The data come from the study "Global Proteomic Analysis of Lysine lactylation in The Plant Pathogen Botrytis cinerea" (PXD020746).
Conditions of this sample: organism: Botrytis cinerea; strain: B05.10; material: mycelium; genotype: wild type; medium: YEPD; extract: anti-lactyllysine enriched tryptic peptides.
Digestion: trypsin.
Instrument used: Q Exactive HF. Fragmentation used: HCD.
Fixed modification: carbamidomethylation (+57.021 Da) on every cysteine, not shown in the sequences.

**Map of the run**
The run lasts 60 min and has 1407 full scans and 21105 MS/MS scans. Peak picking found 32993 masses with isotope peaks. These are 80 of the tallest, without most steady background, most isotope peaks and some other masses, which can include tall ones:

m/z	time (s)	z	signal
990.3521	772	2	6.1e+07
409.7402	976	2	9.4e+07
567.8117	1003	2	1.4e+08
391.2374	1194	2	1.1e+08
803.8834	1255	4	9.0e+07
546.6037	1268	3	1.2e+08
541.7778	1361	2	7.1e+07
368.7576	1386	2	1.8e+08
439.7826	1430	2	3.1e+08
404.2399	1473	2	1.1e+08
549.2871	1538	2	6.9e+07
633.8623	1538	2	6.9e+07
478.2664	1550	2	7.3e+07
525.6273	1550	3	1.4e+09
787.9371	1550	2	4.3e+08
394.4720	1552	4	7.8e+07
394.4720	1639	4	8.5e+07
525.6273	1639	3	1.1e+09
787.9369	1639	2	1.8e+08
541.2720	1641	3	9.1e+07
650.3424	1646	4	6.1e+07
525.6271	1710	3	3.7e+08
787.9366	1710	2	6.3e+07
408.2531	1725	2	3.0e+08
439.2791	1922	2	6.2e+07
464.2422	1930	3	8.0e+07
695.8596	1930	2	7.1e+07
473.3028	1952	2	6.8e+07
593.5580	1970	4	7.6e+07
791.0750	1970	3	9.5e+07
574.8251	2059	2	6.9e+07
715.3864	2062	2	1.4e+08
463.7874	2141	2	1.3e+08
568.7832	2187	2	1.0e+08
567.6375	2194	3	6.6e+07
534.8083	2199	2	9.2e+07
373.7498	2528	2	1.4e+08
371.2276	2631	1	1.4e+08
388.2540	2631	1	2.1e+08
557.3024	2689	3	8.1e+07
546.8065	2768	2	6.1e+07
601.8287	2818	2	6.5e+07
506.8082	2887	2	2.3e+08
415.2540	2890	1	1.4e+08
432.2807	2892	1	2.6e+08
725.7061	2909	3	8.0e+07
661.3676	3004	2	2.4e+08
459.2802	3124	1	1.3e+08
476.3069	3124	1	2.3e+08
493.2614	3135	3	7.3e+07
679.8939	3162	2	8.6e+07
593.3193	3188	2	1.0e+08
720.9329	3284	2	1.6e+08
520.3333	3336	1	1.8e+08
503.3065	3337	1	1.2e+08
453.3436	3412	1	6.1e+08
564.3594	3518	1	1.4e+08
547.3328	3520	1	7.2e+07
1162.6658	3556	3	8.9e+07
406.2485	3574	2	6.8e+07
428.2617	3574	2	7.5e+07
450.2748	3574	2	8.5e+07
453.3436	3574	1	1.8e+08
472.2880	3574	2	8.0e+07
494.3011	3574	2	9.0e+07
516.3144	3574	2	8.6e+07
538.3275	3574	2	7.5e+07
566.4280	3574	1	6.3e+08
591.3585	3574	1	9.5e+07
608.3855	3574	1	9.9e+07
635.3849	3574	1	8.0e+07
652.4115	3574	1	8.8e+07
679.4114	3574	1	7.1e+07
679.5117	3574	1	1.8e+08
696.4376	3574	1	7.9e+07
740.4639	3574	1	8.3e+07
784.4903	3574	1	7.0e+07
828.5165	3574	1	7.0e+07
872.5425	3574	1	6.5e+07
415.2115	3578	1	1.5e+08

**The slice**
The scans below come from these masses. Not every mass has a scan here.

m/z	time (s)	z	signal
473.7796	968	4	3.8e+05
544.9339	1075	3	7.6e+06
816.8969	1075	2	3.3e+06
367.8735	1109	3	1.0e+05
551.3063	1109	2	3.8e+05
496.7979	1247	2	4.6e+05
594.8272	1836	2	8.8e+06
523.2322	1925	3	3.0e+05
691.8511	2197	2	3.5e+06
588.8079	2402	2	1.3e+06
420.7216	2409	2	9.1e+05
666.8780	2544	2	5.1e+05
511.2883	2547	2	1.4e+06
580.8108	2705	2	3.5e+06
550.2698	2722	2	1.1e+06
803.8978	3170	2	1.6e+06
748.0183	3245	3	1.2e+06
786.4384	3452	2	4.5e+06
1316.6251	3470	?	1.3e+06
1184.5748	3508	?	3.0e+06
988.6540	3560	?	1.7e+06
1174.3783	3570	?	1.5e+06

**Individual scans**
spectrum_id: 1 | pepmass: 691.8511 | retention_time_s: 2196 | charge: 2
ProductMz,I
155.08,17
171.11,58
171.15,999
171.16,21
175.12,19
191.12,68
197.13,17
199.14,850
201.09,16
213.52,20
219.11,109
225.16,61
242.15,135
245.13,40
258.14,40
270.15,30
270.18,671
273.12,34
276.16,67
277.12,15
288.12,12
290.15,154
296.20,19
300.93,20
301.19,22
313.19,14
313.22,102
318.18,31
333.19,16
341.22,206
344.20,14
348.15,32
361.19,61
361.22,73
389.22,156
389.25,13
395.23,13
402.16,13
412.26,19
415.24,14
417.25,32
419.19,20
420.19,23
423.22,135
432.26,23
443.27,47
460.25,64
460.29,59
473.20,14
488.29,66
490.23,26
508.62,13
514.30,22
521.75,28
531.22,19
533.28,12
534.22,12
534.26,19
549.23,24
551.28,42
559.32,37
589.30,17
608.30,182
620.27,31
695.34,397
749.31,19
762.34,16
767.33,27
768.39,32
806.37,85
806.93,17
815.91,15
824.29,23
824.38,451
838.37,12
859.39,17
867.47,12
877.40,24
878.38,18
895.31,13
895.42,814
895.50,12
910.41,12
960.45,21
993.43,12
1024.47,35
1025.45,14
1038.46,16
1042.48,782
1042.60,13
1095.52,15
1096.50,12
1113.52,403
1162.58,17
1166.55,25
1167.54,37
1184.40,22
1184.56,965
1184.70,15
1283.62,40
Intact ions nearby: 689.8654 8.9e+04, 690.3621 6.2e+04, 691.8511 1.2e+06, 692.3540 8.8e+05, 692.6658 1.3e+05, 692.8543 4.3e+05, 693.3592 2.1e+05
Sequence: VVAAFAESGQFEK [99%]
Interpreted peaks:
m/z 171.11: int. VA
m/z 171.15: a2
m/z 191.12: int. AF-CO
m/z 199.14: b2
m/z 201.09: int. AE
m/z 219.11: int. AF
m/z 242.15: int. VAA
m/z 258.14: y2-H2O
m/z 270.18: b3
m/z 273.12: int. SGQ
m/z 276.16: y2
m/z 277.12: int. FE
m/z 288.12: int. AES
m/z 290.15: int. AAF
m/z 313.22: a4
m/z 341.22: b4
m/z 348.15: int. FAE
m/z 361.19: int. AAFA
m/z 389.22: int. VAAF
m/z 402.16: int. ESGQ
m/z 419.19: int. AFAE
m/z 420.19: int. SGQF
m/z 423.22: y3
m/z 460.29: a5
m/z 488.29: b5
m/z 521.75: y9^2
m/z 533.28: y4-H2O
m/z 534.26: y4-NH3
m/z 551.28: y4
m/z 559.32: b6
m/z 608.30: y5
m/z 695.34: y6
m/z 806.37: y7-H2O
m/z 824.38: y7
m/z 877.40: y8-H2O
m/z 878.38: y8-NH3
m/z 895.42: y8
m/z 1024.47: y9-H2O
m/z 1025.45: y9-NH3
m/z 1042.48: y9
m/z 1095.52: y10-H2O
m/z 1096.50: y10-NH3
m/z 1113.52: y10
m/z 1166.55: y11-H2O
m/z 1167.54: y11-NH3
m/z 1184.56: y11
m/z 1283.62: y12

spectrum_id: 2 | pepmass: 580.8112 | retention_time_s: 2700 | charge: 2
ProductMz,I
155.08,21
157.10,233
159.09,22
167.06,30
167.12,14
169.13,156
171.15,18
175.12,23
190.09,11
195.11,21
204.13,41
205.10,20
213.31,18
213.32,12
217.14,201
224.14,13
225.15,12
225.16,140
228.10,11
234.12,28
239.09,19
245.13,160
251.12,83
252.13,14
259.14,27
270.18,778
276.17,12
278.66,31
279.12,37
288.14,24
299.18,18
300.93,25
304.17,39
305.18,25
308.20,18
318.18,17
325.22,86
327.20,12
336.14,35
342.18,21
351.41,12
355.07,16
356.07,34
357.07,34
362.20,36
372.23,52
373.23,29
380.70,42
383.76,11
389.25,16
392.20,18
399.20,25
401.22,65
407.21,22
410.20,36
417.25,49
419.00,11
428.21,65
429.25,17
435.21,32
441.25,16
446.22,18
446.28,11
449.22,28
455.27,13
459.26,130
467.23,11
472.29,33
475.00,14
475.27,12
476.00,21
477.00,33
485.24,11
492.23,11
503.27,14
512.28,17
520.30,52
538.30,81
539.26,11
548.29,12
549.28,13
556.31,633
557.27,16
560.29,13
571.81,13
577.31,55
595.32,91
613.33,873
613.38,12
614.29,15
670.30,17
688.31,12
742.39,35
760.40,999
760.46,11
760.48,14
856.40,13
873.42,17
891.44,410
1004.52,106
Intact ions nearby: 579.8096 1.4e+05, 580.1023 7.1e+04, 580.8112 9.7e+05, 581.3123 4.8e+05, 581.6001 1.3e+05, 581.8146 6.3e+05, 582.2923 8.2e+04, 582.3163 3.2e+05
Sequence: GVLMFGPPGTGK [99%]
Interpreted peaks:
m/z 155.08: int. GP
m/z 157.10: b2
m/z 167.12: int. PP-CO
m/z 195.11: int. PP
m/z 204.13: y2
m/z 205.10: int. FG
m/z 217.14: int. LM-CO
m/z 245.13: int. LM
m/z 251.12: int. MF-CO
m/z 252.13: int. GPP
m/z 270.18: b3
m/z 278.66: y6^2
m/z 279.12: int. MF
m/z 305.18: y3
m/z 336.14: int. MFG
m/z 362.20: y4
m/z 373.23: a4
m/z 380.70: y8^2
m/z 399.20: int. FGPP
m/z 401.22: b4
m/z 410.20: int. PPGTG
m/z 441.25: y5-H2O
m/z 446.22: y9^2
m/z 449.22: int. LMFG
m/z 459.26: y5
m/z 520.30: a5
m/z 538.30: y6-H2O
m/z 548.29: b5
m/z 556.31: y6
m/z 595.32: y7-H2O
m/z 613.33: y7
m/z 742.39: y8-H2O
m/z 760.40: y8
m/z 873.42: y9-H2O
m/z 891.44: y9
m/z 1004.52: y10

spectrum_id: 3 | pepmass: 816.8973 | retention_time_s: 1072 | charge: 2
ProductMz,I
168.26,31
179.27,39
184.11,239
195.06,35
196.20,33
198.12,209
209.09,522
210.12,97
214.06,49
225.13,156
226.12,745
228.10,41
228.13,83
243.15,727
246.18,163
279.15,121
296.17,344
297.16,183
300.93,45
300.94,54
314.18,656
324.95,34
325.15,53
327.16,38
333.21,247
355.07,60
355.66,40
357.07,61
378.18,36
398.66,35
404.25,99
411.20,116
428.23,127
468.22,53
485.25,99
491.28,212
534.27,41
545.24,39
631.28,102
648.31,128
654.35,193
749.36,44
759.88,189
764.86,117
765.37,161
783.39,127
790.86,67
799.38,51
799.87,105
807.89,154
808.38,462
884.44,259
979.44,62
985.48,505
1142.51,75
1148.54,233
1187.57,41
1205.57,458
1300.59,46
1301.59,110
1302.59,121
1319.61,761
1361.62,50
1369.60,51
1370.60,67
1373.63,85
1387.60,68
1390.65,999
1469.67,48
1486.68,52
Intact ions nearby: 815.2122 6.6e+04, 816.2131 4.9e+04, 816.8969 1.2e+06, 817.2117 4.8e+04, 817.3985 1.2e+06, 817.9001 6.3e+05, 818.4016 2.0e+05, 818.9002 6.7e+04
Sequence: NKANGYTTEYSASVK [99%]
Interpreted peaks:
m/z 225.13: b2-H2O
m/z 226.12: b2-NH3
m/z 243.15: b2
m/z 246.18: y2
m/z 296.17: b3-H2O
m/z 297.16: b3-NH3
m/z 314.18: b3
m/z 333.21: y3
m/z 404.25: y4
m/z 411.20: b4-NH3
m/z 428.23: b4
m/z 468.22: b5-NH3
m/z 485.25: b5
m/z 491.28: y5
m/z 631.28: b6-NH3
m/z 648.31: b6
m/z 654.35: y6
m/z 749.36: b7
m/z 759.88: y14^2
m/z 783.39: y7
m/z 807.89: p-H2O^2
m/z 808.38: p-NH3^2
m/z 884.44: y8
m/z 979.44: b9
m/z 985.48: y9
m/z 1142.51: b10
m/z 1148.54: y10
m/z 1205.57: y11
m/z 1300.59: b12
m/z 1302.59: y12-NH3
m/z 1319.61: y12
m/z 1369.60: b13-H2O
m/z 1370.60: b13-H2O+i
m/z 1373.63: y13-NH3
m/z 1390.65: y13
m/z 1486.68: b14

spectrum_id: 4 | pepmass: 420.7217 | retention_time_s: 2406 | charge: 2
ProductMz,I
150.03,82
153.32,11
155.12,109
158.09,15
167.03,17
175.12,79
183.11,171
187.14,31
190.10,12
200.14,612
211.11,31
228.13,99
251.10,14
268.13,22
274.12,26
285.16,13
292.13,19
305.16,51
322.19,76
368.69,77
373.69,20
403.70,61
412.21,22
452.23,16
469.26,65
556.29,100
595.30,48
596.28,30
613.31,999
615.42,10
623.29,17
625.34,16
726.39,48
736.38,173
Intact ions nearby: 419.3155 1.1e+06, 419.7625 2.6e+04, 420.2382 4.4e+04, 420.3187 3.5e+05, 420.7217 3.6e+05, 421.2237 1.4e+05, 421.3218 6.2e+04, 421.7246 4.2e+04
Sequence: NLGSFFR [95%]
Interpreted peaks:
m/z 158.09: y1-NH3
m/z 175.12: y1
m/z 200.14: a2
m/z 211.11: b2-NH3
m/z 228.13: b2
m/z 268.13: b3-NH3
m/z 274.12: int. GSF-H2O
m/z 285.16: b3
m/z 292.13: int. GSF
m/z 305.16: y2-NH3
m/z 322.19: y2
m/z 412.21: p-NH3^2
m/z 452.23: y3-NH3
m/z 469.26: y3
m/z 556.29: y4
m/z 595.30: y5-H2O
m/z 596.28: y5-NH3
m/z 613.31: y5
m/z 726.39: y6

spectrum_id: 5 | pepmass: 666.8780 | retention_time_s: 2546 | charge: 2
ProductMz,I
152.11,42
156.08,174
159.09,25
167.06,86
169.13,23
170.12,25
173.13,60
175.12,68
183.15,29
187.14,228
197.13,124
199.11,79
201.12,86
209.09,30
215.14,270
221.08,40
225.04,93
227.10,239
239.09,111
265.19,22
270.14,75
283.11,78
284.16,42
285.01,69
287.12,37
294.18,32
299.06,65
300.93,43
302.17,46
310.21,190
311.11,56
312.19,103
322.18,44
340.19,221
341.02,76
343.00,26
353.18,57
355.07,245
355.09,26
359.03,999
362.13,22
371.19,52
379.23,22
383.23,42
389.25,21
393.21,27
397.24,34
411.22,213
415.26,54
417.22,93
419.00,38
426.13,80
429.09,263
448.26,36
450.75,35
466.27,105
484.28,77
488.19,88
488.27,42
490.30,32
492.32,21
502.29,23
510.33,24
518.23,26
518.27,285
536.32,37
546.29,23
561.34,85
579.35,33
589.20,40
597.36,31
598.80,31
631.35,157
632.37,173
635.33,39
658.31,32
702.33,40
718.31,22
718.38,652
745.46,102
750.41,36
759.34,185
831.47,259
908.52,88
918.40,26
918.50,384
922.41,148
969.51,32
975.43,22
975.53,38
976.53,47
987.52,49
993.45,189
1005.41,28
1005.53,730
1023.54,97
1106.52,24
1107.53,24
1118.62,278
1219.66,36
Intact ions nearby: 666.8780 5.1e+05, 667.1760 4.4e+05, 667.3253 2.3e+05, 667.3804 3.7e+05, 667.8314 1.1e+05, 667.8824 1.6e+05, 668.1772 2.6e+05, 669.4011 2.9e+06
Sequence: LTISSLSITNQR [99%]
Interpreted peaks:
m/z 175.12: y1
m/z 187.14: a2
m/z 197.13: b2-H2O
m/z 215.14: b2
m/z 284.16: int. TIS-H2O
m/z 302.17: int. TIS
m/z 310.21: b3-H2O
m/z 397.24: b4-H2O
m/z 415.26: b4
m/z 417.22: y3
m/z 450.75: y8-H2O^2
m/z 484.28: b5-H2O
m/z 502.29: b5
m/z 518.27: y4
m/z 597.36: b6-H2O
m/z 631.35: y5
m/z 718.38: y6
m/z 831.47: y7
m/z 918.50: y8
m/z 987.52: y9-H2O
m/z 1005.53: y9
m/z 1118.62: y10
m/z 1219.66: y11

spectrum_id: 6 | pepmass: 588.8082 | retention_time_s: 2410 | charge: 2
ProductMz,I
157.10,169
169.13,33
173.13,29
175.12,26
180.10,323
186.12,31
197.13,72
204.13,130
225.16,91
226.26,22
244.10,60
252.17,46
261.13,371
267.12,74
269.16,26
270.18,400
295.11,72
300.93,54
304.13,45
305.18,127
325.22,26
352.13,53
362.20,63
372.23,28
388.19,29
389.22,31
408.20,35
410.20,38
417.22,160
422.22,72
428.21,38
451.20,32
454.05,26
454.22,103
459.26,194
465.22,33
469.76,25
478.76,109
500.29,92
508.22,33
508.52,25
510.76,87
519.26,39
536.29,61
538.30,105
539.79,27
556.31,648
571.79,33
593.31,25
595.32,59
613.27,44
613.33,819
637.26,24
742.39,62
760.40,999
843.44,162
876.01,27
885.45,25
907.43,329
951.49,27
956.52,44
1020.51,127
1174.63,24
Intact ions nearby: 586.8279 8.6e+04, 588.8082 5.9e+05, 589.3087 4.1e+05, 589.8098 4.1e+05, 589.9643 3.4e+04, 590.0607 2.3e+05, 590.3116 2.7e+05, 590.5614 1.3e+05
Against scan 2, the neutral mass is about 15.99 Da heavier. Recurring here: scan 2's b3, y2, y3, y4, y5, y6, y7 and y8. Shifted by that mass, divided by the ion's charge: that scan's b4 to 417.22, y9 to 907.43, y9^2 to 454.22, y10 to 1020.51.
Sequence: GVLM(+15.99)FGPPGTGK [99%]
Interpreted peaks:
m/z 157.10: b2
m/z 186.12: y2-H2O
m/z 204.13: y2
m/z 252.17: b3-H2O
m/z 261.13: int. LM(+15.99)
m/z 267.12: int. M(+15.99)F-CO
m/z 270.18: b3
m/z 295.11: int. M(+15.99)F
m/z 305.18: y3
m/z 352.13: int. M(+15.99)FG
m/z 362.20: y4
m/z 389.22: a4
m/z 408.20: int. LM(+15.99)F
m/z 410.20: int. PPGTG
m/z 417.22: b4
m/z 422.22: y9-CH4SO^2
m/z 454.22: y9^2
m/z 459.26: y5
m/z 465.22: int. LM(+15.99)FG
m/z 478.76: y10-CH4SO^2
m/z 500.29: b5-CH4SO
m/z 510.76: y10^2
m/z 538.30: y6-H2O
m/z 556.31: y6
m/z 595.32: y7-H2O
m/z 613.33: y7
m/z 742.39: y8-H2O
m/z 760.40: y8
m/z 843.44: y9-CH4SO
m/z 907.43: y9
m/z 956.52: y10-CH4SO
m/z 1020.51: y10

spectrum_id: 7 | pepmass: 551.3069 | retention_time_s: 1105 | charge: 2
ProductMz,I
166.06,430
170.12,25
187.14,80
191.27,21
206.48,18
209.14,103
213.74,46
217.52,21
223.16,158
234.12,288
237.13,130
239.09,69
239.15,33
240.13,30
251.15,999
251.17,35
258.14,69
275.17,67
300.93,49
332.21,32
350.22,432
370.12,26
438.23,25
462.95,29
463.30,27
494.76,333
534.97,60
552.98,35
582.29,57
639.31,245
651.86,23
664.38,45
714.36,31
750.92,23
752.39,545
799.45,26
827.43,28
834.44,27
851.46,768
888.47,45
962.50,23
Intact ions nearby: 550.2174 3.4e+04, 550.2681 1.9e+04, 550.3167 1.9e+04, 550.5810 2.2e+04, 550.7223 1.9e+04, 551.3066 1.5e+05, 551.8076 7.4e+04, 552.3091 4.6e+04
Sequence: IHVLGSGYQK [99%]
Interpreted peaks:
m/z 209.14: int. HV-CO
m/z 223.16: a2
m/z 237.13: int. HV
m/z 251.15: b2
m/z 258.14: y2-NH3
m/z 275.17: y2
m/z 332.21: b3-H2O
m/z 350.22: b3
m/z 438.23: y3
m/z 463.30: b4
m/z 494.76: y9^2
m/z 582.29: y5
m/z 639.31: y6
m/z 664.38: b7
m/z 752.39: y7
m/z 799.45: a8
m/z 827.43: b8
m/z 834.44: y8-NH3
m/z 851.46: y8

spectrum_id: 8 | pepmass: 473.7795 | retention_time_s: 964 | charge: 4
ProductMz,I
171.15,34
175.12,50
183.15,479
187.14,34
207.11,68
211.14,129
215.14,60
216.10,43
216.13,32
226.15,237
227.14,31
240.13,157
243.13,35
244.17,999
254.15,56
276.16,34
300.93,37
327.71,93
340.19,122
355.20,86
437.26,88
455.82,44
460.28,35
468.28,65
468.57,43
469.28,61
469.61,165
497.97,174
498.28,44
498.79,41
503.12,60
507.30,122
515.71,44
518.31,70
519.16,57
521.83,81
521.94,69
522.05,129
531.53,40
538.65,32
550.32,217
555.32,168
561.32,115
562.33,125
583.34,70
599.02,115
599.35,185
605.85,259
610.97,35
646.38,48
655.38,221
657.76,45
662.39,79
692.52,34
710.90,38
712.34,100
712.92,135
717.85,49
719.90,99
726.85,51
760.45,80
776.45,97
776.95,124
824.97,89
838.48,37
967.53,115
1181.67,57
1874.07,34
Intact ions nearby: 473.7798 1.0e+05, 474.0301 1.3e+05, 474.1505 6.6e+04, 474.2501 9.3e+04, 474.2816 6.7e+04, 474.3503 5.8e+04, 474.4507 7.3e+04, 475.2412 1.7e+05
Sequence: unidentified

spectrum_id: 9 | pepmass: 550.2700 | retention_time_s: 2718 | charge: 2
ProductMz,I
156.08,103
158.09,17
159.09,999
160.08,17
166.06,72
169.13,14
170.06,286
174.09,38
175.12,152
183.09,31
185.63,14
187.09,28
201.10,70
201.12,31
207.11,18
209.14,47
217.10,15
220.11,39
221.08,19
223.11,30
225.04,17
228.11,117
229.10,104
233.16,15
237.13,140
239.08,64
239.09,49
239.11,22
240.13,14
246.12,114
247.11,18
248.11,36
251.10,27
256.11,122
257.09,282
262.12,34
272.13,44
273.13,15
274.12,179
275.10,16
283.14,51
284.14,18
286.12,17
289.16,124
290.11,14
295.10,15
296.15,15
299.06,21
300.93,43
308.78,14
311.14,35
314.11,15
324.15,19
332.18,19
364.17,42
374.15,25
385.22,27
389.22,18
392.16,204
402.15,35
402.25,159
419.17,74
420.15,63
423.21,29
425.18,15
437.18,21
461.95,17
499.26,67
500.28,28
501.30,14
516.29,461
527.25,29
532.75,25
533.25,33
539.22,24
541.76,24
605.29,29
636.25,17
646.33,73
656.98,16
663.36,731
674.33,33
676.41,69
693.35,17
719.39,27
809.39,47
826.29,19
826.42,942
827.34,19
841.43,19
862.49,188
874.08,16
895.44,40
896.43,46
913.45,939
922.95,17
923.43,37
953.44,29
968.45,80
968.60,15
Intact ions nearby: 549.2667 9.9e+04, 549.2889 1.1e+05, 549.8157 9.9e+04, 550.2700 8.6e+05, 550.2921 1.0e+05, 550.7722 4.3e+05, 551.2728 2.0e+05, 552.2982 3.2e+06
Sequence: WSYFNLNR [99%]
Interpreted peaks:
m/z 158.09: y1-NH3
m/z 159.09: imm. W
m/z 175.12: y1
m/z 223.11: int. SY-CO
m/z 246.12: a2
m/z 251.10: int. SY
m/z 256.11: b2-H2O
m/z 262.12: int. FN
m/z 272.13: y2-NH3
m/z 274.12: b2
m/z 283.14: int. YF-CO
m/z 289.16: y2
m/z 311.14: int. YF
m/z 332.18: y5^2
m/z 385.22: y3-NH3
m/z 402.25: y3
m/z 419.17: b3-H2O
m/z 425.18: int. YFN
m/z 437.18: b3
m/z 499.26: y4-NH3
m/z 516.29: y4
m/z 541.76: p-NH3^2
m/z 646.33: y5-NH3
m/z 663.36: y5
m/z 809.39: y6-NH3
m/z 826.42: y6
m/z 895.44: y7-H2O
m/z 896.43: y7-NH3
m/z 913.45: y7

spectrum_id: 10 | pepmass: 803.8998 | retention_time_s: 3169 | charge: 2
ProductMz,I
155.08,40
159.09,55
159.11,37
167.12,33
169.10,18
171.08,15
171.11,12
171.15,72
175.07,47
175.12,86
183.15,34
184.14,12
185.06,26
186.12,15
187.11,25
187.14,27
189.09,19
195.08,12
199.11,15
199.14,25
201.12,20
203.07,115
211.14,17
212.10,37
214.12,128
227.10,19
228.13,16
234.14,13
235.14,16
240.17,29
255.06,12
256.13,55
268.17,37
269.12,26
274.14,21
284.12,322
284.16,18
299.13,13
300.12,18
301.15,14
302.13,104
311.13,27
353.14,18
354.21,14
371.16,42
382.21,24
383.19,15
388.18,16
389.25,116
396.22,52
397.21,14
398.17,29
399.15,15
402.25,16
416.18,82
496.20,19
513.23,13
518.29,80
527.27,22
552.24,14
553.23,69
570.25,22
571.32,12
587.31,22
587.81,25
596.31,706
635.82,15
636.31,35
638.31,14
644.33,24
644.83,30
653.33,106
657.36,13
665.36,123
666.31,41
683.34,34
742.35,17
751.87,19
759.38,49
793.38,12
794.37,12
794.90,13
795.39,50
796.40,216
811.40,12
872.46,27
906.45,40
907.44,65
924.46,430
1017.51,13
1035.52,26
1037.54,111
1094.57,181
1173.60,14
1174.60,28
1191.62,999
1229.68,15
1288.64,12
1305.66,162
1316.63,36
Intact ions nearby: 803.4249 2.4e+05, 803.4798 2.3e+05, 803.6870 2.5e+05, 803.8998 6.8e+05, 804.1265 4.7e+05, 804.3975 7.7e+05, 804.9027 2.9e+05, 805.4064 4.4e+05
Sequence: DSVNPGIQMFEK(+86.04)R [90%]
Interpreted peaks:
m/z 155.08: int. PG
m/z 159.11: int. SV-CO
m/z 169.10: int. SV-H2O
m/z 171.11: int. GI
m/z 175.07: a2
m/z 175.12: y1
m/z 185.06: b2-H2O
m/z 186.12: int. VN-CO
m/z 187.11: int. SV
m/z 203.07: b2
m/z 212.10: int. NP
m/z 214.12: int. VN
m/z 268.17: int. PGI
m/z 269.12: int. NPG
m/z 274.14: a3
m/z 284.12: b3-H2O
m/z 301.15: int. SVN
m/z 302.13: b3
m/z 382.21: int. NPGI
m/z 388.18: a4
m/z 389.25: y2
m/z 396.22: int. PGIQ
m/z 398.17: b4-H2O
m/z 399.15: b4-NH3
m/z 416.18: b4
m/z 496.20: b5-NH3
m/z 513.23: b5
m/z 518.29: y3
m/z 527.27: int. PGIQM
m/z 552.24: b6-H2O
m/z 553.23: b6-NH3
m/z 570.25: b6
m/z 587.31: y9-H2O^2
m/z 587.81: y9-NH3^2
m/z 596.31: y9^2
m/z 644.33: y10-H2O^2
m/z 644.83: y10-NH3^2
m/z 653.33: y10^2
m/z 665.36: y4
m/z 666.31: b7-NH3
m/z 683.34: b7
m/z 793.38: b8-H2O
m/z 794.37: b8-NH3
m/z 794.90: p-H2O^2
m/z 795.39: p-NH3^2
m/z 796.40: y5
m/z 811.40: b8
m/z 906.45: y6-H2O
m/z 907.44: y6-NH3
m/z 924.46: y6
m/z 1037.54: y7
m/z 1094.57: y8
m/z 1173.60: y9-H2O
m/z 1174.60: y9-NH3
m/z 1191.62: y9
m/z 1288.64: y10-NH3
m/z 1305.66: y10

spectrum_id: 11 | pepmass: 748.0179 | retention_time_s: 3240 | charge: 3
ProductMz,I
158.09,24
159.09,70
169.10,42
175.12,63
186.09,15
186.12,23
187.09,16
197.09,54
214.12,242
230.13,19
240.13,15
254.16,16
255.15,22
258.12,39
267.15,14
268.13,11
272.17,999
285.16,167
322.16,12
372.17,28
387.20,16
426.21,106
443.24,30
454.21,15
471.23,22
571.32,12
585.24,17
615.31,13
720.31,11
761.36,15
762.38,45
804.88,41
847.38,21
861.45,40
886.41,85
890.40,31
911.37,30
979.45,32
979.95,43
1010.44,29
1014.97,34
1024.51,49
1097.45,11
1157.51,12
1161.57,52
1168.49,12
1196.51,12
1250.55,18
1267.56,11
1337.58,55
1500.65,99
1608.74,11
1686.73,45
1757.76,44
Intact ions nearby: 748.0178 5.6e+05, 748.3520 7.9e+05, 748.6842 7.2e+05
Sequence: VNAWYSSCIHYVFLDDPR [99%]
Interpreted peaks:
m/z 158.09: y1-NH3
m/z 159.09: imm. W
m/z 175.12: y1
m/z 186.09: int. NA
m/z 186.12: a2
m/z 197.09: b2-NH3
m/z 214.12: b2
m/z 230.13: int. AW-CO
m/z 254.16: y2-H2O
m/z 255.15: y2-NH3
m/z 258.12: int. AW
m/z 267.15: b3-H2O
m/z 268.13: b3-NH3
m/z 272.17: y2
m/z 285.16: b3
m/z 372.17: int. NAW
m/z 387.20: y3
m/z 443.24: a4
m/z 454.21: b4-NH3
m/z 471.23: b4
m/z 615.31: y5
m/z 761.36: y12^2
m/z 762.38: y6
m/z 804.88: y13^2
m/z 861.45: y7
m/z 886.41: y14^2
m/z 979.45: y15^2
m/z 979.95: y15^2+i
m/z 1014.97: y16^2
m/z 1024.51: y8
m/z 1161.57: y9
m/z 1608.74: y13

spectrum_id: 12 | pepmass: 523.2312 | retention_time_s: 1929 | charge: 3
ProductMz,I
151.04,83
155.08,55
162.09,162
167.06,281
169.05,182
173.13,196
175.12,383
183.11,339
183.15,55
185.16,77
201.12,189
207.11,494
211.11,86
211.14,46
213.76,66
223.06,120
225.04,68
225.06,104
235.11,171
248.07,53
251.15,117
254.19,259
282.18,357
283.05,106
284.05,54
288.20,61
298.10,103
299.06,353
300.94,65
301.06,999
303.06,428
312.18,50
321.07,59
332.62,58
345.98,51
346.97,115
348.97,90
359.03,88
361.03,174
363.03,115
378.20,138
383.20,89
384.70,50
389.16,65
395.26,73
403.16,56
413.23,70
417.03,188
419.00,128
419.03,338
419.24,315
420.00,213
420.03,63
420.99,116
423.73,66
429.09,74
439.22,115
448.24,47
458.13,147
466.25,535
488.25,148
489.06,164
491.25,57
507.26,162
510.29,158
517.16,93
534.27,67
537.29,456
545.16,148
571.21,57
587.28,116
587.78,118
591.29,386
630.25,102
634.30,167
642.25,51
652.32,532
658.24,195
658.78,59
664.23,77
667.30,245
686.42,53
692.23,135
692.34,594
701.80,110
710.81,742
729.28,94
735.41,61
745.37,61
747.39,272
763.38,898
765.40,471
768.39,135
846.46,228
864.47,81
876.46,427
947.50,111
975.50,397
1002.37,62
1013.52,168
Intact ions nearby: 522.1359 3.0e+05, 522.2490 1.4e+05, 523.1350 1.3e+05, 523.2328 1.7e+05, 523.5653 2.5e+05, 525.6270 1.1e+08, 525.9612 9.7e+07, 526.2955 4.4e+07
Sequence: FSCCHLATGDMLR [99%]
Interpreted peaks:
m/z 175.12: y1
m/z 207.11: a2
m/z 235.11: b2
m/z 288.20: y2
m/z 403.16: b6^2
m/z 419.24: y3
m/z 458.13: int. CCH
m/z 507.26: y9^2
m/z 534.27: y4
m/z 545.16: int. SCCH
m/z 571.21: int. CCHL
m/z 587.28: y10^2
m/z 587.78: y10^2+i
m/z 591.29: y5
m/z 658.78: y11-NH3^2
m/z 664.23: a5
m/z 667.30: y11^2
m/z 692.23: b5
m/z 692.34: y6
m/z 701.80: y12-H2O^2
m/z 710.81: y12^2
m/z 745.37: y7-H2O
m/z 763.38: y7
m/z 876.46: y8
m/z 1013.52: y9

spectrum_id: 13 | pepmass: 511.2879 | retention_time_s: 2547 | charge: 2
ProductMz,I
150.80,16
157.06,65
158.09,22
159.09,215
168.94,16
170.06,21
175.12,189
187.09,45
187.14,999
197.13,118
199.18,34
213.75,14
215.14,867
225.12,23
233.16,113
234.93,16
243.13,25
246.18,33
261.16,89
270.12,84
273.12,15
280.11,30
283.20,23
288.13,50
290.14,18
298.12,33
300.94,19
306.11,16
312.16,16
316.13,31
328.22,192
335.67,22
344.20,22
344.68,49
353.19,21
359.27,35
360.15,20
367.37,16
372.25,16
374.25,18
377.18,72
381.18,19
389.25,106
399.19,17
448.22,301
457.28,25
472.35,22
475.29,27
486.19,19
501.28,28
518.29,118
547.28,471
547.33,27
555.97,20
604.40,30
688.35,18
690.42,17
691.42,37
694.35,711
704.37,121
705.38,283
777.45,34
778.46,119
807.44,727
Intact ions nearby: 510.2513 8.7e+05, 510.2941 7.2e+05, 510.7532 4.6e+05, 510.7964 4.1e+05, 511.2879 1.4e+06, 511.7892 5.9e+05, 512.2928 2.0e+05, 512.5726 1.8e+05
Sequence: TLLFVASDR [99%]
Interpreted peaks:
m/z 158.09: y1-NH3
m/z 175.12: y1
m/z 187.14: a2
m/z 197.13: b2-H2O
m/z 215.14: b2
m/z 233.16: int. LF-CO
m/z 261.16: int. LF
m/z 273.12: y2-NH3
m/z 290.14: y2
m/z 328.22: b3
m/z 360.15: y3-NH3
m/z 374.25: int. LLF
m/z 377.18: y3
m/z 448.22: y4
m/z 457.28: b4-H2O
m/z 475.29: b4
m/z 547.28: y5
m/z 694.35: y6
m/z 807.44: y7

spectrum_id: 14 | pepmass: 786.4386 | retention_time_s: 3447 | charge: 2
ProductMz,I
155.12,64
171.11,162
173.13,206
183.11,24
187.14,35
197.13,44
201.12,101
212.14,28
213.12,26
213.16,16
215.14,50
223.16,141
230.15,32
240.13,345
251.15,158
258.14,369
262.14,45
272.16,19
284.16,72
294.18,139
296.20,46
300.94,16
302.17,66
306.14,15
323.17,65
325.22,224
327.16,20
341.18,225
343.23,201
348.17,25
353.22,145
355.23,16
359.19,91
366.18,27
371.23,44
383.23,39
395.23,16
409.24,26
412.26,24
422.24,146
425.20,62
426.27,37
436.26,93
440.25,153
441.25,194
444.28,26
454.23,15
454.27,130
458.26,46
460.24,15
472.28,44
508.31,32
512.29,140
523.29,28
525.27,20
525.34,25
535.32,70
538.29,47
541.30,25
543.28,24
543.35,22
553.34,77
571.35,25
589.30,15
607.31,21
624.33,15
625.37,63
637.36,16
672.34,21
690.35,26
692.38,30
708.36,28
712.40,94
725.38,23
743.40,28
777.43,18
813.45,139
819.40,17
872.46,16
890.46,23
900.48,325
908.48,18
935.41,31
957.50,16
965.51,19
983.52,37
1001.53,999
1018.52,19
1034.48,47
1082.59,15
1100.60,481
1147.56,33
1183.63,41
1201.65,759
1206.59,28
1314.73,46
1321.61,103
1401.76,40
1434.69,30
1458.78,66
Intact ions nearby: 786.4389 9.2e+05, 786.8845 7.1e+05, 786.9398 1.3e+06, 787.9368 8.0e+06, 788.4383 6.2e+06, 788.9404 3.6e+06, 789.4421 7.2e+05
Sequence: IGSITVTSTSLAFFK [99%]
Interpreted peaks:
m/z 171.11: b2
m/z 173.13: int. SI-CO
m/z 183.11: int. SI-H2O
m/z 187.14: int. IT-CO
m/z 197.13: int. IT-H2O
m/z 201.12: int. SI
m/z 215.14: int. IT
m/z 230.15: a3
m/z 240.13: b3-H2O
m/z 258.14: b3
m/z 272.16: int. SLA
m/z 284.16: int. SIT-H2O
m/z 294.18: y2
m/z 302.17: int. SIT
m/z 343.23: a4
m/z 353.22: b4-H2O
m/z 359.19: int. GSIT
m/z 371.23: b4
m/z 441.25: y3
m/z 444.28: a5
m/z 454.27: b5-H2O
m/z 472.28: b5
m/z 512.29: y4
m/z 543.35: a6
m/z 553.34: b6-H2O
m/z 571.35: b6
m/z 625.37: y5
m/z 692.38: y13-H2O^2
m/z 712.40: y6
m/z 777.43: p-H2O^2
m/z 813.45: y7
m/z 900.48: y8
m/z 983.52: y9-H2O
m/z 1001.53: y9
m/z 1082.59: y10-H2O
m/z 1100.60: y10
m/z 1183.63: y11-H2O
m/z 1201.65: y11
m/z 1314.73: y12
m/z 1401.76: y13
m/z 1458.78: y14

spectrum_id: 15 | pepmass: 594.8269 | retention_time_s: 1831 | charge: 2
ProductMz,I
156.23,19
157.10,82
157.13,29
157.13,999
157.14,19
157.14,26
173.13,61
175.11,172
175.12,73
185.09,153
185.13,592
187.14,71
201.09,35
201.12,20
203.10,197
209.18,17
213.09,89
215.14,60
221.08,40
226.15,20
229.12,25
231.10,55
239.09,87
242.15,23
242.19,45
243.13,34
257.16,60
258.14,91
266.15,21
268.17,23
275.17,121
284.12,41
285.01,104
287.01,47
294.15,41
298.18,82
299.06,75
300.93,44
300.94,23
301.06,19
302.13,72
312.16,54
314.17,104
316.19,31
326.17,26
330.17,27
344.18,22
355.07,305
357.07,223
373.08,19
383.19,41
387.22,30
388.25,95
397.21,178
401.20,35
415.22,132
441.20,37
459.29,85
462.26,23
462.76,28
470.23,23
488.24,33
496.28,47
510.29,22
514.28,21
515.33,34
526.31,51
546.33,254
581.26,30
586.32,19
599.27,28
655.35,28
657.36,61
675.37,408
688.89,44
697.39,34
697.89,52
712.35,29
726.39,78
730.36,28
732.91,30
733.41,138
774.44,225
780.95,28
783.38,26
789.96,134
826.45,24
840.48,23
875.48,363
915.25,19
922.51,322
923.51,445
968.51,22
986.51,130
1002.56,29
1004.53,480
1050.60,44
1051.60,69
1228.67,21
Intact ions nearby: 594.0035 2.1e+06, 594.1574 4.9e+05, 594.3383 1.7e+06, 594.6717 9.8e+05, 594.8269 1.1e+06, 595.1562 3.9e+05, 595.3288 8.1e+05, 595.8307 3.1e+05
Sequence: AIETVESAIQK [99%]
Interpreted peaks:
m/z 157.13: a2
m/z 173.13: int. TV-CO
m/z 185.13: b2
m/z 201.12: int. TV
m/z 203.10: int. ET-CO
m/z 213.09: int. ET-H2O
m/z 215.14: int. IE-CO
m/z 229.12: int. VE
m/z 231.10: int. ET
m/z 242.15: int. IQ
m/z 243.13: int. IE
m/z 257.16: y2-H2O
m/z 258.14: y2-NH3
m/z 275.17: y2
m/z 312.16: int. ETV-H2O
m/z 314.17: b3
m/z 326.17: int. IET-H2O
m/z 330.17: int. ETV
m/z 344.18: int. IET
m/z 387.22: a4
m/z 388.25: y3
m/z 397.21: b4-H2O
m/z 401.20: int. ESAI
m/z 415.22: b4
m/z 459.29: y4
m/z 496.28: b5-H2O
m/z 546.33: y5
m/z 657.36: y6-H2O
m/z 675.37: y6
m/z 712.35: b7-H2O
m/z 730.36: b7
m/z 774.44: y7
m/z 875.48: y8
m/z 986.51: y9-H2O
m/z 1004.53: y9

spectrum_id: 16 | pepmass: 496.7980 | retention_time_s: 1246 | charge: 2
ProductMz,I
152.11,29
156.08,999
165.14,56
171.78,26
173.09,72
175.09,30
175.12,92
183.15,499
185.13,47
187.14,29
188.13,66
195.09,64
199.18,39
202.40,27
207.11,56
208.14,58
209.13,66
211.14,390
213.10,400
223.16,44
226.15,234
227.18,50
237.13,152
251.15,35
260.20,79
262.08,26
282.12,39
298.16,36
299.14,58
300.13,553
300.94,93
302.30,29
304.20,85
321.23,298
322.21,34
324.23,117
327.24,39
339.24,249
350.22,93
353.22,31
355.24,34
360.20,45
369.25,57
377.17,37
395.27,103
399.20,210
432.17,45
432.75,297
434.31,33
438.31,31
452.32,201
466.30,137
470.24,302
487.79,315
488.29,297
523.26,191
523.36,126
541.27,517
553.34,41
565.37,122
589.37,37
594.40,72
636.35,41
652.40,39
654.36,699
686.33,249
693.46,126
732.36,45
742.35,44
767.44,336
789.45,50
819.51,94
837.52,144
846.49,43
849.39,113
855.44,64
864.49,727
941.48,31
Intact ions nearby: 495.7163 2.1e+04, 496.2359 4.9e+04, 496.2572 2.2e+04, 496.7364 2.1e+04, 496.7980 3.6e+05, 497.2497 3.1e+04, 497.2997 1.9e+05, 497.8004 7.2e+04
Sequence: KPIIAAVSGH [99%]
Interpreted peaks:
m/z 156.08: y1
m/z 183.15: int. PI-CO
m/z 185.13: int. IA
m/z 195.09: y2-H2O
m/z 199.18: int. II-CO
m/z 208.14: b2-H2O
m/z 209.13: b2-NH3
m/z 211.14: int. PI
m/z 213.10: y2
m/z 226.15: b2
m/z 227.18: int. II
m/z 282.12: y3-H2O
m/z 300.13: y3
m/z 321.23: b3-H2O
m/z 322.21: b3-NH3
m/z 324.23: int. PII
m/z 339.24: b3
m/z 355.24: int. IAAV
m/z 369.25: int. IIAA
m/z 395.27: int. PIIA
m/z 399.20: y4
m/z 432.75: y9^2
m/z 434.31: b4-H2O
m/z 452.32: b4
m/z 466.30: int. PIIAA
m/z 470.24: y5
m/z 487.79: p-H2O^2
m/z 488.29: p-NH3^2
m/z 523.26: y6-H2O
m/z 523.36: b5
m/z 541.27: y6
m/z 565.37: int. PIIAAV
m/z 594.40: b6
m/z 636.35: y7-H2O
m/z 654.36: y7
m/z 693.46: b7
m/z 767.44: y8
m/z 819.51: b9-H2O
m/z 837.52: b9
m/z 846.49: y9-H2O
m/z 864.49: y9

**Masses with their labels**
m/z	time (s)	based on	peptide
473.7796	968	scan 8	not assigned
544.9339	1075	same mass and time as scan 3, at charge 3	NKANGYTTEYSASVK
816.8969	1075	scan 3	NKANGYTTEYSASVK
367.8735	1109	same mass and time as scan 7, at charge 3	IHVLGSGYQK
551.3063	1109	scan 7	IHVLGSGYQK
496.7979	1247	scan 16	KPIIAAVSGH
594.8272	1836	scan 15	AIETVESAIQK
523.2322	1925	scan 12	FSCCHLATGDMLR
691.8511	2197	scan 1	VVAAFAESGQFEK
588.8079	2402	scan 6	GVLM(+15.99)FGPPGTGK
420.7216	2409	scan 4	NLGSFFR
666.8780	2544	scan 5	LTISSLSITNQR
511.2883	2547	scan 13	TLLFVASDR
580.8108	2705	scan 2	GVLMFGPPGTGK
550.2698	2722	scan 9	WSYFNLNR
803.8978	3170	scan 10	DSVNPGIQMFEK(+86.04)R
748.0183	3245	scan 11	VNAWYSSCIHYVFLDDPR
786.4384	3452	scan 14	IGSITVTSTSLAFFK
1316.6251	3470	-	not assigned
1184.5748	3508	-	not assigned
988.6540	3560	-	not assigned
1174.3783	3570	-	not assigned